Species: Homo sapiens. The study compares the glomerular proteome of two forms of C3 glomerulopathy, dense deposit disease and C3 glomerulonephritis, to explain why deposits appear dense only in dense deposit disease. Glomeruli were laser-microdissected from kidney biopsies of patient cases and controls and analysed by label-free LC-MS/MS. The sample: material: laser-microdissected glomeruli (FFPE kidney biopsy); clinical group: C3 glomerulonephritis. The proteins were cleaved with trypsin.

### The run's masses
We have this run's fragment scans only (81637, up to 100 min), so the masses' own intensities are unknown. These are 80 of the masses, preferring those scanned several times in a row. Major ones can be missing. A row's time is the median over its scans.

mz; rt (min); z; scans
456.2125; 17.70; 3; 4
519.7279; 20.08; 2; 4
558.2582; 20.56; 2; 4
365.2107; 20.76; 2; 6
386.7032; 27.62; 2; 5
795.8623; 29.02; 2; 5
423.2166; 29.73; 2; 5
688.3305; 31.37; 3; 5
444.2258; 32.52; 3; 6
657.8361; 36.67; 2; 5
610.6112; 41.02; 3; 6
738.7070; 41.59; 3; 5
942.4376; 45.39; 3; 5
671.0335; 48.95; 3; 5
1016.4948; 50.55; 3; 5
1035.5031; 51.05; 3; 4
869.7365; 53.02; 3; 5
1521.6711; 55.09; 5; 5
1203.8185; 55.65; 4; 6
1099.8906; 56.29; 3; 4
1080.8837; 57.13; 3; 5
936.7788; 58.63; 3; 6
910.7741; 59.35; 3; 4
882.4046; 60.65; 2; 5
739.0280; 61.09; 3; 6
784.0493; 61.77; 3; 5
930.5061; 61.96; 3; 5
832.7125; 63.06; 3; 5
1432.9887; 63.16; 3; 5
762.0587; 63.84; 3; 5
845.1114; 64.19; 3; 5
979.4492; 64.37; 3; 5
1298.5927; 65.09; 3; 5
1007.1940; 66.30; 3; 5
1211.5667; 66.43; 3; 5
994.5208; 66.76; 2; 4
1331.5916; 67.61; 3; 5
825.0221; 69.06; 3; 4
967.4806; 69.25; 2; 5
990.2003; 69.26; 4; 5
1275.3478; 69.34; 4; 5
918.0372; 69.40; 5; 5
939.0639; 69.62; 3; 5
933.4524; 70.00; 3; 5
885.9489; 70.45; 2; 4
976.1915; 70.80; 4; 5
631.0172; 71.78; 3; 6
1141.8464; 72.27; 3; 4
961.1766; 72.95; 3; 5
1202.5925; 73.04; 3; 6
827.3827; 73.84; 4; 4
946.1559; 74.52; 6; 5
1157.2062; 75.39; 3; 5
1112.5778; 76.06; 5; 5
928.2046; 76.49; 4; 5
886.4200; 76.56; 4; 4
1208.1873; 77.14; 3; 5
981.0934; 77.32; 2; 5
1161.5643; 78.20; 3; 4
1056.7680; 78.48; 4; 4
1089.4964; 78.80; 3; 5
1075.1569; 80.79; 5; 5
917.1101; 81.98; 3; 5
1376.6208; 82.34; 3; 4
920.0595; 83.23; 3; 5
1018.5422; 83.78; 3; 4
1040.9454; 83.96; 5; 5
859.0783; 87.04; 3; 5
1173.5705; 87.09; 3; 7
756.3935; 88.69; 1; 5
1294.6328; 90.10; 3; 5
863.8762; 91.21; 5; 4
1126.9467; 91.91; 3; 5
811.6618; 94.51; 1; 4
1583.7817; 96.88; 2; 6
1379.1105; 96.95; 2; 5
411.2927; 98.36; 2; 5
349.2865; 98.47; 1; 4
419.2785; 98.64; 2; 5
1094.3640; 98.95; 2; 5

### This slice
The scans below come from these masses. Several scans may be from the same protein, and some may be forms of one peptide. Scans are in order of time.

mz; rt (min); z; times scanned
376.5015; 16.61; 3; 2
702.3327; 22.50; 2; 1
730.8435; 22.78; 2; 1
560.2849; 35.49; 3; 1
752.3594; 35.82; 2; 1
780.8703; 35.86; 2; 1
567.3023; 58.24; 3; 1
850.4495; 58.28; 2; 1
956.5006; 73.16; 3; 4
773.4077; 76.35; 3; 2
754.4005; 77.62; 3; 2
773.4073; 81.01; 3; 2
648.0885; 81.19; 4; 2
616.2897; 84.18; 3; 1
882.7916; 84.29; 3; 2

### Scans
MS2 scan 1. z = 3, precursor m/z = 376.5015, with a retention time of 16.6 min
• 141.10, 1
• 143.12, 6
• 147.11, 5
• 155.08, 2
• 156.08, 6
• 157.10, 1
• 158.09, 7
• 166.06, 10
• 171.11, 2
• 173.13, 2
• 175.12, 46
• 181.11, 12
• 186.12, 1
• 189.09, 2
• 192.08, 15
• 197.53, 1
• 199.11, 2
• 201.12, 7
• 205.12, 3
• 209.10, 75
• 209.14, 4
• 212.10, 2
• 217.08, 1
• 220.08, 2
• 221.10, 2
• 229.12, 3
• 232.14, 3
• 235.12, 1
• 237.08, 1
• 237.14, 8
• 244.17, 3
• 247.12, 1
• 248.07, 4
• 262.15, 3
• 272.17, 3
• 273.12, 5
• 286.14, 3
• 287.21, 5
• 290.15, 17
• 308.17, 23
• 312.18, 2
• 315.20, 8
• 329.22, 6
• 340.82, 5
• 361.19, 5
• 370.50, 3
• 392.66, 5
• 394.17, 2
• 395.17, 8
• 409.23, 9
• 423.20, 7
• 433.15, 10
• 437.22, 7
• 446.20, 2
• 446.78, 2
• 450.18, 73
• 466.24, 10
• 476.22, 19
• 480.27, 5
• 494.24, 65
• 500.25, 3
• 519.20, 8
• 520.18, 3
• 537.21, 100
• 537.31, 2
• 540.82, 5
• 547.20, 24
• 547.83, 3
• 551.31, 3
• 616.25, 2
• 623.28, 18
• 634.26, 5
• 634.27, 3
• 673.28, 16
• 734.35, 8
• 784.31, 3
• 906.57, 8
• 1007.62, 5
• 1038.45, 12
Peak annotations:
mz,ion
155.08,int(GP)
158.09,y1-NH3
175.12,y1
181.11,a2
201.12,int(VE-CO)
209.10,b2
209.14,int(HV-CO)
217.08,y3-NH3++
220.08,int(SC[Carbamidomethyl]-CO)
229.12,int(VE)
237.14,int(HV)
248.07,int(SC[Carbamidomethyl])
273.12,y2-NH3
286.14,int(VEG)
290.15,y2
308.17,b3
370.50,p-H2O+++
423.20,int(HVEG)
433.15,y3-NH3
437.22,b4
450.18,y3
466.24,a5
476.22,b5-H2O
494.24,b5
519.20,y4-H2O
520.18,y4-NH3
537.21,y4
616.25,y5-H2O
634.26,y5
673.28,y6-H2O
1038.45,y9-H2O
Candidate: AHVEGPSC[Carbamidomethyl]DR - 99%

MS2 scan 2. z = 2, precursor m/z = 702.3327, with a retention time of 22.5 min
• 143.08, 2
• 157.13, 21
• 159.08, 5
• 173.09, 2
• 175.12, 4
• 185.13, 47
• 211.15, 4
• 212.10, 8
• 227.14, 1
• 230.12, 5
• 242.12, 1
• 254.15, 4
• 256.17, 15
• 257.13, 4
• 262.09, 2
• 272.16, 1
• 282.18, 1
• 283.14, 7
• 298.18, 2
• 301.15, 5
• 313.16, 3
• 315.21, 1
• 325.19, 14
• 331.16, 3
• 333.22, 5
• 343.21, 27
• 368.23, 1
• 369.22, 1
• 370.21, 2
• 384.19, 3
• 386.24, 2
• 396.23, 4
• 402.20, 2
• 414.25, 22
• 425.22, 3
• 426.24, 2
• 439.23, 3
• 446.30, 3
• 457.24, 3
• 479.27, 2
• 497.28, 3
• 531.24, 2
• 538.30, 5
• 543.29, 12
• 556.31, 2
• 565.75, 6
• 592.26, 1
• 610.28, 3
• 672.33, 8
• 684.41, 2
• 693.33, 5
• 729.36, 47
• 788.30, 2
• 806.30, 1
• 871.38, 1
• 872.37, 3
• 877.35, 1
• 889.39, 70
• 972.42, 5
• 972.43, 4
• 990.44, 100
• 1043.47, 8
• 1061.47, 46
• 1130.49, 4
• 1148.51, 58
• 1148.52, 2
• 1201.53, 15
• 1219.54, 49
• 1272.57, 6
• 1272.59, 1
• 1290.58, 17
Peak annotations:
mz,ion
143.08,int(AA)
157.13,a2
159.08,int(AS)
173.09,int(AT)
175.12,y1
185.13,b2
212.10,int(AAS-H2O)
230.12,int(AAS)
256.17,b3
262.09,int(TC[Carbamidomethyl])
301.15,int(AASA)
325.19,b4-H2O
331.16,int(ASAT)
343.21,y3
396.23,b5-H2O
414.25,y4
497.28,b6-H2O
531.24,y10++
543.29,y5
565.75,y11-H2O++
610.28,y12++
672.33,y6
693.33,p-H2O++
729.36,y7
871.38,y8-H2O
889.39,y8
972.42,b10-H2O
1043.47,y10-H2O
1130.49,y11-H2O
1148.51,y11
1201.53,y12-H2O
1219.54,y12
1272.57,y13-H2O
1290.58,y13
Candidate: IAASATC[Carbamidomethyl]GEEAPAR - 99%

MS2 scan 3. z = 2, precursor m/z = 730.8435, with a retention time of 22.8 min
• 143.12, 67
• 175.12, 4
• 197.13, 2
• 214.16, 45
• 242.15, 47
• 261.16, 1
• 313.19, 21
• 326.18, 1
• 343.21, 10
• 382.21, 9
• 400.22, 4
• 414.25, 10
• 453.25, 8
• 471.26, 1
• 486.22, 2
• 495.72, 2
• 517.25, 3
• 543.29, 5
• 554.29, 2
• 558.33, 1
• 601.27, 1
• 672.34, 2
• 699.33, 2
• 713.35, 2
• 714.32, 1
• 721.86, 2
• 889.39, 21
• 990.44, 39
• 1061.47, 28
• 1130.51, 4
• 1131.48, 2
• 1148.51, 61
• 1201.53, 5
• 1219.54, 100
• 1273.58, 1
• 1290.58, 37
Relative to scan 2, this peptide measures about 57.02 Da heavier. Recurring here: scan 2's y3, y4, y5, y6, y8, y11, y12 and y13. Moved by the same mass: scan 2's b2 to 242.15, b3 to 313.19.
Peak annotations:
mz,ion
143.12,a1
175.12,y1
214.16,a2
242.15,b2
313.19,b3
326.18,y3-NH3
343.21,y3
382.21,b4-H2O
400.22,b4
414.25,y4
453.25,b5-H2O
471.26,b5
495.72,y9++
543.29,y5
554.29,b6-H2O
601.27,y12-H2O++
672.34,y6
714.32,b7-H2O
889.39,y8
990.44,y9
1061.47,y10
1130.51,y11-H2O
1131.48,y11-NH3
1148.51,y11
1201.53,y12-H2O
1219.54,y12
1290.58,y13
Candidate: [Carbamidomethyl]-IAASATC[Carbamidomethyl]GEEAPAR - 75% or something unlisted - 25%

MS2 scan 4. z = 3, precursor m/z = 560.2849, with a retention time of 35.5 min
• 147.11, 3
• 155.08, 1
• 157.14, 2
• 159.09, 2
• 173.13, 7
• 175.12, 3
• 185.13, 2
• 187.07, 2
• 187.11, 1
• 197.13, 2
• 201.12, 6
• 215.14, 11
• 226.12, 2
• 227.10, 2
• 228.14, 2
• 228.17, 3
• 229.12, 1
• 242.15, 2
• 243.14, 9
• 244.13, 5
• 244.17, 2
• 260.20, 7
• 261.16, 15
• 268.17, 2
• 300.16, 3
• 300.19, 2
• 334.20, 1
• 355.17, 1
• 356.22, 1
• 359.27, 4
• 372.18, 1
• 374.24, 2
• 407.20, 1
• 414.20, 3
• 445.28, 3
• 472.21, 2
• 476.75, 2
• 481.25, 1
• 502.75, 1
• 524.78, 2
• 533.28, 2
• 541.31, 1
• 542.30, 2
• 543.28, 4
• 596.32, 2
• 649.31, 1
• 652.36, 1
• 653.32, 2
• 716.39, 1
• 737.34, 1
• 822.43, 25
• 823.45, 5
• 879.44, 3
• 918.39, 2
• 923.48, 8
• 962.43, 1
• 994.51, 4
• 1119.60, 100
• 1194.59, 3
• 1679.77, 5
Peak annotations:
mz,ion
175.12,y1
215.14,a2
226.12,int(AAT-H2O)
243.14,b2
244.13,int(AAT)
356.22,b3
372.18,int(ELE)
533.28,y10++
596.32,y5
653.32,y12-H2O++
822.43,y7
923.48,y8
994.51,y9
1194.59,y11
Candidate: LELEEAATPEGH[Carbamidomethyl]AVR - 70% or something unlisted - 30%

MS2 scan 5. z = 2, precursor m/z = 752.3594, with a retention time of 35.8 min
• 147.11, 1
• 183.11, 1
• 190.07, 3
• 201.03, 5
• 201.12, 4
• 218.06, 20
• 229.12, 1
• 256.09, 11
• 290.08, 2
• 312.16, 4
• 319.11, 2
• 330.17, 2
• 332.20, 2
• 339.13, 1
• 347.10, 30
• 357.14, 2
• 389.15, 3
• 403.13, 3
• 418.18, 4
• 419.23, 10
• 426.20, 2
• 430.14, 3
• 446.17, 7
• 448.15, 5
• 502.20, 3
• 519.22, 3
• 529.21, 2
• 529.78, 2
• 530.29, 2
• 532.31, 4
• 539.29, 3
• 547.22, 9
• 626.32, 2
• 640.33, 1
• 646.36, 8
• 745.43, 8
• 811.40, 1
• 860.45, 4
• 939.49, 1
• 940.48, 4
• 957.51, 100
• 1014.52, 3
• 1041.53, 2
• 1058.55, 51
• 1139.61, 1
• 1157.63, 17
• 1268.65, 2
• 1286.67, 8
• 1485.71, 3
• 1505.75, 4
Peak annotations:
mz,ion
147.11,y1
183.11,int(VT-H2O)
190.07,a2
201.12,int(VT)
218.06,b2
229.12,int(EV)
290.08,int(C[Carbamidomethyl]E)
312.16,int(PDV)
319.11,a3
330.17,int(EVT)
332.20,y3
347.10,b3
389.15,int(C[Carbamidomethyl]EV)
418.18,a4
419.23,y4
426.20,int(PDVN)
446.17,b4
519.22,a5
529.21,b5-H2O
529.78,y10++
532.31,y5
539.29,int(PDVNI)
547.22,b5
626.32,int(PDVNIS)
646.36,y6
745.43,y7
860.45,y8
940.48,y9-NH3
957.51,y9
1041.53,y10-NH3
1058.55,y10
1139.61,y11-H2O
1157.63,y11
1268.65,y12-H2O
1286.67,y12
Candidate: GC[Carbamidomethyl]EVTPDVNISGQK - 99%

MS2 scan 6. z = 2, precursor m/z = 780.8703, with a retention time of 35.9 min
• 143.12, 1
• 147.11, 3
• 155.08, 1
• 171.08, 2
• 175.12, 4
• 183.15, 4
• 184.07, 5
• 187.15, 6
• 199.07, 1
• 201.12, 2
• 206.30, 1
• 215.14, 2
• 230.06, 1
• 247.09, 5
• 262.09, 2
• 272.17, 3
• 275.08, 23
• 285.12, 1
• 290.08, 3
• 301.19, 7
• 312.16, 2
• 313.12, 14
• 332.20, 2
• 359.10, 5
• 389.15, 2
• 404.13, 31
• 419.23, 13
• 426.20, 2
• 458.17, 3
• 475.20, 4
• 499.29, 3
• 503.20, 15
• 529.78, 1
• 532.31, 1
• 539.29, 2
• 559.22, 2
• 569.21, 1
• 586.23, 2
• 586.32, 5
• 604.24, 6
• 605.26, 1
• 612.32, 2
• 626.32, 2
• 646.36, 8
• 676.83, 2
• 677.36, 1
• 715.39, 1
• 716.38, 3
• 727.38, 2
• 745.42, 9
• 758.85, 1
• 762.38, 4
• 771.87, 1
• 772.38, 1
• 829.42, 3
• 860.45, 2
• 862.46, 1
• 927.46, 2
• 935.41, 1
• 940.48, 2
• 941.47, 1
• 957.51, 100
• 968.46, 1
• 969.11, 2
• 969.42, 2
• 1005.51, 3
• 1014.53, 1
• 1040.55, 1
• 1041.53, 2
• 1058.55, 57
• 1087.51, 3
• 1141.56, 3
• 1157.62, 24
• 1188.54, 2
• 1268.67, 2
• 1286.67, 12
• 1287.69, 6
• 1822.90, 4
Compared with scan 5, the neutral mass is about 57.02 Da heavier. Shared peaks include scan 5's y6, y7, y8, y9, y10, y10++, y11 and y12. Moved by the same mass: that scan's b2 to 275.08, b3 to 404.13, b4 to 503.20, b5 to 604.24.
Peak annotations:
mz,ion
147.11,y1
201.12,int(VT)
247.09,a2
262.09,int(C[Carbamidomethyl]E-CO)
275.08,b2
290.08,int(C[Carbamidomethyl]E)
312.16,int(PDV)
332.20,y3
389.15,int(C[Carbamidomethyl]EV)
404.13,b3
419.23,y4
426.20,int(PDVN)
475.20,a4
503.20,b4
529.78,y10++
532.31,y5
586.23,b5-H2O
604.24,b5
626.32,int(PDVNIS)
646.36,y6
745.42,y7
771.87,p-H2O++
860.45,y8
940.48,y9-NH3
957.51,y9
1040.55,y10-H2O
1041.53,y10-NH3
1058.55,y10
1157.62,y11
1268.67,y12-H2O
1286.67,y12
Candidate: [Carbamidomethyl]-GC[Carbamidomethyl]EVTPDVNISGQK - 85% or something unlisted - 15%

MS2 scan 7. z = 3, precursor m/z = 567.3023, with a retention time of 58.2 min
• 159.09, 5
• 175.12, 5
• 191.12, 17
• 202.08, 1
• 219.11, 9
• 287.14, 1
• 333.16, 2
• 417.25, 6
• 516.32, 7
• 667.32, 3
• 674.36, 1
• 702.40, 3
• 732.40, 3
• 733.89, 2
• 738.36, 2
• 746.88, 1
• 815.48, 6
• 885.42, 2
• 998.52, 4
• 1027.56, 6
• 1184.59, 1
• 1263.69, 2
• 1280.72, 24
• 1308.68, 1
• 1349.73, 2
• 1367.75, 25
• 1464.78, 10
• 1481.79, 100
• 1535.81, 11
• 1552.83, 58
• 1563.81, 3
Peak annotations:
mz,ion
159.09,imm W
175.12,y1
191.12,a2
202.08,int(NS)
219.11,b2
287.14,y2-NH3
333.16,b3
417.25,y3
516.32,y4
702.40,y5
732.40,y12-H2O++
815.48,y6
885.42,b8
998.52,b9
1027.56,y8
1184.59,b10
1263.69,y10-NH3
1280.72,y10
1349.73,y11-H2O
1367.75,y11
1464.78,y12-NH3
1481.79,y12
1535.81,y13-NH3
1552.83,y13
Candidate: FANSPRPDLWVLER - 99%

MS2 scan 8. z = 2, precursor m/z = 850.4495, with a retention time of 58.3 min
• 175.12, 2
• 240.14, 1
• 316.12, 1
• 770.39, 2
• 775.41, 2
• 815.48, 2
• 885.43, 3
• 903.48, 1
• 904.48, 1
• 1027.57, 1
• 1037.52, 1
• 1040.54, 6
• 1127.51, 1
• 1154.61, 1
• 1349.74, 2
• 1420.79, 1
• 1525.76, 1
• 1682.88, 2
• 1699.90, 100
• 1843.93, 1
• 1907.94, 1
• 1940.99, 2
Same neutral mass as scan 7, at another charge and at about the same time. Shared peaks include scan 7's b8, y1, y6 and y8.
Peak annotations:
mz,ion
175.12,y1
770.39,b7
815.48,y6
885.43,b8
1027.57,y8
1349.74,y11-H2O
1525.76,b13
1699.90,p
Candidate: FANSPRPDLWVLER - 90%

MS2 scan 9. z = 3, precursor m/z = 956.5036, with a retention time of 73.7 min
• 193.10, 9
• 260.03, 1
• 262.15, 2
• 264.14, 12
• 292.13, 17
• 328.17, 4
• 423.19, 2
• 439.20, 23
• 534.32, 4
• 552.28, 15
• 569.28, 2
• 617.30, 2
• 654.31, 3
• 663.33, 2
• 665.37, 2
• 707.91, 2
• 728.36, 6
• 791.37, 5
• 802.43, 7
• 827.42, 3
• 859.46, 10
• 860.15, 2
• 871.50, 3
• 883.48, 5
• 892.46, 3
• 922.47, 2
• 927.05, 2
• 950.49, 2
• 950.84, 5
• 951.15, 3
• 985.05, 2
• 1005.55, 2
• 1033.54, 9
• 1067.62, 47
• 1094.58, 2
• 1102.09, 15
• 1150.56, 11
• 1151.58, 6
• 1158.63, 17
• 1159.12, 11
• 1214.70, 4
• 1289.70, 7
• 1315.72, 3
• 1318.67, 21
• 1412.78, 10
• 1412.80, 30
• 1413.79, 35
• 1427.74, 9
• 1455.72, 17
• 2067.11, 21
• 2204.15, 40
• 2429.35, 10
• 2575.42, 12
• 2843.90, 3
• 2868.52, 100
Peak annotations:
mz,ion
193.10,a1
264.14,a2
292.13,b2
439.20,b3
534.32,y10++
552.28,b4
665.37,b5
728.36,b12++
802.43,b6
827.42,b14++
859.46,b7
871.50,y8
950.49,p-H2O+++
950.84,p-NH3+++
1033.54,y19++
1067.62,y10
1102.09,y20++
1150.56,b9
1158.63,y21++
1214.70,y11
1315.72,y12
1318.67,b11
1412.78,y13
1427.74,a12
1455.72,b12
2429.35,y22
Candidate: [Carbamidomethyl]-YAFLLHGYQPAHPTFPVEVLINAGR - 70% or something unlisted - 30%

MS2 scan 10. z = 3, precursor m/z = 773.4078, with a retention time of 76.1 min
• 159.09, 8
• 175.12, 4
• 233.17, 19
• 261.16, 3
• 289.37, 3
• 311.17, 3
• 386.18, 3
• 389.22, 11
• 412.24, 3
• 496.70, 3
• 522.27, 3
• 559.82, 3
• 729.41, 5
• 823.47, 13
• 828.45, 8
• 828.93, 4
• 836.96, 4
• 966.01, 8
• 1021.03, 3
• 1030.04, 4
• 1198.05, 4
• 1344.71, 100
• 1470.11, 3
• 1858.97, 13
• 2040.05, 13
Peak annotations:
mz,ion
159.09,imm W
175.12,y1
233.17,a2
261.16,b2
389.22,b3
559.82,y9++
729.41,y12++
828.45,y14-NH3++
836.96,y14++
1021.03,y17-NH3++
1344.71,y11
1858.97,y15
2040.05,y17-H2O
Candidate: FIQAWQSLPEFGITH[Carbamidomethyl]FIAR - 35% or something unlisted - 65%

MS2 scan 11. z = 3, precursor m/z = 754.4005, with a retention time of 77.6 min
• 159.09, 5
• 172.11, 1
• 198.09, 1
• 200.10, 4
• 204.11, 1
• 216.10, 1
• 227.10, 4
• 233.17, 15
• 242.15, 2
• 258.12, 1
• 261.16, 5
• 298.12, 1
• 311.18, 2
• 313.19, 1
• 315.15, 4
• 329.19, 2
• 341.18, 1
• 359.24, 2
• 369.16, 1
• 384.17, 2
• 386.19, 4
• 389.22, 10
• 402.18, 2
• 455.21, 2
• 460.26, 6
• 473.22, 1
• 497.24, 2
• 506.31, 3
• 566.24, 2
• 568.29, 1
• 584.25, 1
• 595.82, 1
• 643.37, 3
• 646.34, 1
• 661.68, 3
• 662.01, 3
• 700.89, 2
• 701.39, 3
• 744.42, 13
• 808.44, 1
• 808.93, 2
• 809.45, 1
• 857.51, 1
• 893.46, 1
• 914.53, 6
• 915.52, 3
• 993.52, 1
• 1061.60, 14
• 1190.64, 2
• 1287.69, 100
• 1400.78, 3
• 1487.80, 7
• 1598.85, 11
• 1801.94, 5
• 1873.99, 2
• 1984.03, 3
Peak annotations:
mz,ion
159.09,imm W
172.11,int(QA-CO)
198.09,int(QS-H2O)
200.10,int(QA)
216.10,int(QS)
227.10,int(PE)
233.17,a2
242.15,int(IQ)
258.12,int(AW)
261.16,b2
311.18,int(QSL-H2O)
315.15,int(WQ)
329.19,int(QSL)
359.24,y3
384.17,int(WQS-H2O)
386.19,int(QAW)
389.22,b3
402.18,int(WQS)
460.26,b4
473.22,int(AWQS)
506.31,y4
595.82,y10++
643.37,y5
646.34,b5
700.89,y12++
744.42,y6
808.44,y14++
857.51,y7
914.53,y8
1061.60,y9
1190.64,y10
1287.69,y11
1400.78,y12
1487.80,y13
1598.85,y14-NH3
1801.94,y15
1984.03,y17-NH3
Candidate: FIQAWQSLPEFGITHFIAR - 99%

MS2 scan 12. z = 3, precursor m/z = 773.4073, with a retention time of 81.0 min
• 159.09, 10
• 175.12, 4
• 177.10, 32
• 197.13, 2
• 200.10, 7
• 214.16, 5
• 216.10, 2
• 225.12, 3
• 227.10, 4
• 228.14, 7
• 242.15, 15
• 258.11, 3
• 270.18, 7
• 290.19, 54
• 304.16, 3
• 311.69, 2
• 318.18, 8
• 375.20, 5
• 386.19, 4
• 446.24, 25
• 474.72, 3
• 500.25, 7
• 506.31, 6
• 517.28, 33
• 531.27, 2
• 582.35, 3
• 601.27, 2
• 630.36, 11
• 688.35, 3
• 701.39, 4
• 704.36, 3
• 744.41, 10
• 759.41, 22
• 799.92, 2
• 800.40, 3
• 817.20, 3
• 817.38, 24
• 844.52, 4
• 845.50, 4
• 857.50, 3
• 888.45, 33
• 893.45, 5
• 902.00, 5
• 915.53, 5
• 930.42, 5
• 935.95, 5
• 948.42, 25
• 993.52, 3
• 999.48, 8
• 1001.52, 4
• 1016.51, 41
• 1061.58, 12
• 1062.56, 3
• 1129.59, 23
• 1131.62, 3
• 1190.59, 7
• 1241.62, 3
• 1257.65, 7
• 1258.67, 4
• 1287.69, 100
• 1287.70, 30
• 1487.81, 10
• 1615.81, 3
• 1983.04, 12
Relative to scan 11, the neutral mass is about 57.02 Da heavier. Shared peaks include that scan's y4, y6, y7, y9, y11 and y13. Shifted by that mass: scan 11's b2 to 318.18, b3 to 446.24, b4 to 517.28.
Peak annotations:
mz,ion
159.09,imm W
175.12,y1
177.10,a1
200.10,int(QA)
214.16,int(IQ-CO)
216.10,int(QS)
227.10,int(PE)
242.15,int(IQ)
290.19,a2
318.18,b2
386.19,int(QAW)
446.24,b3
500.25,b4-NH3
506.31,y4
517.28,b4
744.41,y6
799.92,y14-NH3++
857.50,y7
1061.58,y9
1257.65,b10
1287.69,y11
1487.81,y13
1983.04,y17-H2O
Candidate: [Carbamidomethyl]-FIQAWQSLPEFGITHFIAR - 70% or something unlisted - 30%

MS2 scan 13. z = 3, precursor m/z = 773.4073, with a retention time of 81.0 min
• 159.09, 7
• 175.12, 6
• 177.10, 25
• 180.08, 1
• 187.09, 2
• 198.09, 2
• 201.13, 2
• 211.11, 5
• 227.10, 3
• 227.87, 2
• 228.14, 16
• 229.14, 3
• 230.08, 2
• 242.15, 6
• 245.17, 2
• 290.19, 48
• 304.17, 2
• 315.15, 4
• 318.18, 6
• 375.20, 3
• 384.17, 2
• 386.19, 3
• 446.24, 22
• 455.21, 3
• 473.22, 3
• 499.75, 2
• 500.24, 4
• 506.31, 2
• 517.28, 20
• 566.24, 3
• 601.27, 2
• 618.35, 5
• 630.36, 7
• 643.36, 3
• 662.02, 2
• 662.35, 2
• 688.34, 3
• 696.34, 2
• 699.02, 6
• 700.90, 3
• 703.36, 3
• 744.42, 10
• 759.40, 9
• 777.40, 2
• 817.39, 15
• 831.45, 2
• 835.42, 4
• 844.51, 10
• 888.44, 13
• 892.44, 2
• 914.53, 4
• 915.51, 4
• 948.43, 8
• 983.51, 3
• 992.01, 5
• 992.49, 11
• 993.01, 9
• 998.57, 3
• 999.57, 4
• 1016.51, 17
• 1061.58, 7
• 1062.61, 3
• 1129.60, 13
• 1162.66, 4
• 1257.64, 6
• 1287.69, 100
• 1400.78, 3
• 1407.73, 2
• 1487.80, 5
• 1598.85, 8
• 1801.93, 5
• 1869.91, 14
Against scan 11, this peptide measures about 57.02 Da heavier. Recurring here: scan 11's y6, y8, y9, y11, y12, y12++, y13 and y15. Moved by the same mass: scan 11's b2 to 318.18, b3 to 446.24, b4 to 517.28, b5 to 703.36.
Peak annotations:
mz,ion
159.09,imm W
175.12,y1
177.10,a1
201.13,int(SL)
227.10,int(PE)
242.15,int(IQ)
290.19,a2
315.15,int(WQ)
318.18,b2
386.19,int(QAW)
446.24,b3
473.22,int(AWQS)
500.24,b4-NH3
506.31,y4
517.28,b4
643.36,y5
700.90,y12++
703.36,b5
744.42,y6
914.53,y8
992.01,y17-H2O++
992.49,y17-NH3++
1061.58,y9
1257.64,b10
1287.69,y11
1400.78,y12
1487.80,y13
1598.85,y14-NH3
1801.93,y15
Candidate: [Carbamidomethyl]-FIQAWQSLPEFGITHFIAR - 70% or something unlisted - 30%

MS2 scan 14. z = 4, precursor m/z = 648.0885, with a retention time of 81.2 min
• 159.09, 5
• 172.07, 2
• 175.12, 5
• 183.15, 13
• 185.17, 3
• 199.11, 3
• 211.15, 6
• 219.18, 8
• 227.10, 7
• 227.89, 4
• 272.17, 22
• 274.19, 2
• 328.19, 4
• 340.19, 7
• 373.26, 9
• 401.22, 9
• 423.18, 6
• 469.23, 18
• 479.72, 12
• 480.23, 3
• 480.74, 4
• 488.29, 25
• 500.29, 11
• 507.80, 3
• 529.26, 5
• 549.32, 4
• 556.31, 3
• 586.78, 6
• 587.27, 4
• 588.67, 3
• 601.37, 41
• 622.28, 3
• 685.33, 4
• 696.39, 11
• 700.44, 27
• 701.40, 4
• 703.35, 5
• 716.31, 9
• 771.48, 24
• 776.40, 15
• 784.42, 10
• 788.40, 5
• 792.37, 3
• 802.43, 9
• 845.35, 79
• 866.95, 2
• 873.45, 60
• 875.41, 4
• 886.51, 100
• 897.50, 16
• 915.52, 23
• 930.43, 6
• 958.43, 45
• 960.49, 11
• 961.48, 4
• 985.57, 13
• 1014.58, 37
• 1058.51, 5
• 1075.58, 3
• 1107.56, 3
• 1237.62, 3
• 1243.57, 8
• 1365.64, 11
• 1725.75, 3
Peak annotations:
mz,ion
175.12,y1
272.17,y2
401.22,y3
469.23,int(PIEE)
480.74,y8++
500.29,y4
507.80,b9++
556.31,b10++
776.40,y6
784.42,b7-H2O
788.40,y13++
802.43,b7
873.45,y7
897.50,b8-H2O
915.52,b8
960.49,y8
1014.58,b9
1107.56,y9
1365.64,y11
Candidate: FFLHGVTLVPIEEFSPEFVEPR - 99%
Probable co-eluting peptide: GHYTEGAELVDAVLDVVR, charge 3, m/z 648.33; its peaks: y2 274.19, y3 373.26, y4 488.29, y5 601.37, y6 700.44, b7 716.31, y7 771.48, b8 845.35, y8 886.51, b9 958.43, y9 985.57, b12 1243.57

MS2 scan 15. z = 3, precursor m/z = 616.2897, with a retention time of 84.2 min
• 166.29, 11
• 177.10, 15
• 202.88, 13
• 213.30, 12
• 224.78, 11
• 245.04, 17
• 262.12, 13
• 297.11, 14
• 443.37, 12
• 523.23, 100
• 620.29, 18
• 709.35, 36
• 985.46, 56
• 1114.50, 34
Peak annotations:
mz,ion
177.10,a1
262.12,b2
523.23,b4
620.29,b5
709.35,y5
985.46,y7
1114.50,y8
Candidate: [Carbamidomethyl]-FGFNPLEFENFSWR - 40% or something unlisted - 60%

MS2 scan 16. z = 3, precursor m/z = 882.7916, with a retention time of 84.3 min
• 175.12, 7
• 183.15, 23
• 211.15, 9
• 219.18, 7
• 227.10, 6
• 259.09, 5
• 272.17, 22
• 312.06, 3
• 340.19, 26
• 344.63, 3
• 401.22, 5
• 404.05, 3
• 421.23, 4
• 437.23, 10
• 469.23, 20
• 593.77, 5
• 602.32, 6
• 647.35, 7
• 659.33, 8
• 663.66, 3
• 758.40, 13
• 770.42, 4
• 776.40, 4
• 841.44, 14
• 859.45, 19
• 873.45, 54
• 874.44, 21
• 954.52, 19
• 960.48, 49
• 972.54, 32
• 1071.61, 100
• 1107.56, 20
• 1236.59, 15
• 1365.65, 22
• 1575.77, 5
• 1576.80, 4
Against scan 14, the neutral mass is about 57.03 Da heavier. Shared peaks include that scan's y1, y2, y3, y6, y7, y8, y9 and y11. Shifted by that mass: that scan's b7 to 859.45, b8 to 972.54, b9 to 1071.61.
Peak annotations:
mz,ion
175.12,y1
183.15,int(PI-CO)
211.15,int(PI)
227.10,int(PE)
259.09,int(EE)
272.17,y2
340.19,int(PIE)
401.22,y3
421.23,b7-H2O++
437.23,y7++
469.23,int(PIEE)
647.35,y5
659.33,b5
758.40,b6
770.42,b13++
776.40,y6
841.44,b7-H2O
859.45,b7
873.45,y7
954.52,b8-H2O
960.48,y8
972.54,b8
1071.61,b9
1107.56,y9
1236.59,y10
1365.65,y11
1575.77,y13
Candidate: [Carbamidomethyl]-FFLHGVTLVPIEEFSPEFVEPR - 55% or FFLH[Carbamidomethyl]GVTLVPIEEFSPEFVEPR - 15% or something unlisted - 30%

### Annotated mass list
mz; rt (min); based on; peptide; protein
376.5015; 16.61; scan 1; AHVEGPSC[Carbamidomethyl]DR; LAMA5
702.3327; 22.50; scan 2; IAASATC[Carbamidomethyl]GEEAPAR; LAMA5
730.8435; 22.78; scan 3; [Carbamidomethyl]-IAASATC[Carbamidomethyl]GEEAPAR (uncertain); LAMA5, if the peptide is right
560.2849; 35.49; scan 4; LELEEAATPEGH[Carbamidomethyl]AVR (uncertain); LAMA5, if the peptide is right
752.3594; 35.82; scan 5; GC[Carbamidomethyl]EVTPDVNISGQK; FERMT2
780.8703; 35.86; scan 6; [Carbamidomethyl]-GC[Carbamidomethyl]EVTPDVNISGQK; FERMT2
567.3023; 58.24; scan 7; FANSPRPDLWVLER; LAMA5 (or a close relative)
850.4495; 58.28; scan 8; FANSPRPDLWVLER; LAMA5 (or a close relative)
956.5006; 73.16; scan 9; [Carbamidomethyl]-YAFLLHGYQPAHPTFPVEVLINAGR (uncertain); LAMA5, if the peptide is right
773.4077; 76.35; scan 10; FIQAWQSLPEFGITH[Carbamidomethyl]FIAR (only a guess); FERMT2, if the peptide is right
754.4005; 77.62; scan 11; FIQAWQSLPEFGITHFIAR; FERMT2
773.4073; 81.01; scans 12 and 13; [Carbamidomethyl]-FIQAWQSLPEFGITHFIAR (uncertain); FERMT2, if the peptide is right
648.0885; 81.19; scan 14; FFLHGVTLVPIEEFSPEFVEPR; LAMA5
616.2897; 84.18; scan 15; [Carbamidomethyl]-FGFNPLEFENFSWR (only a guess); LAMA5, if the peptide is right
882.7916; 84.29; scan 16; [Carbamidomethyl]-FFLHGVTLVPIEEFSPEFVEPR (uncertain); LAMA5, if the peptide is right

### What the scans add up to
- Scans 1, 2, 7, 8 and 14: 4 peptides of Laminin subunit alpha-5 (LAMA5, O15230). These scans cover residues 58-71, 161-174, 748-757 and 1182-1203 of its 3695 residues. 1 of the peptides could also come from a close relative. Scans 3, 4, 9, 15 and 16 may belong here too.
- Scans 5, 6 and 11: 2 peptides of Fermitin family homolog 2 (FERMT2, Q96AC1). These scans cover residues 425-438 and 558-576 of its 680 residues. Scans 10, 12 and 13 may belong here too.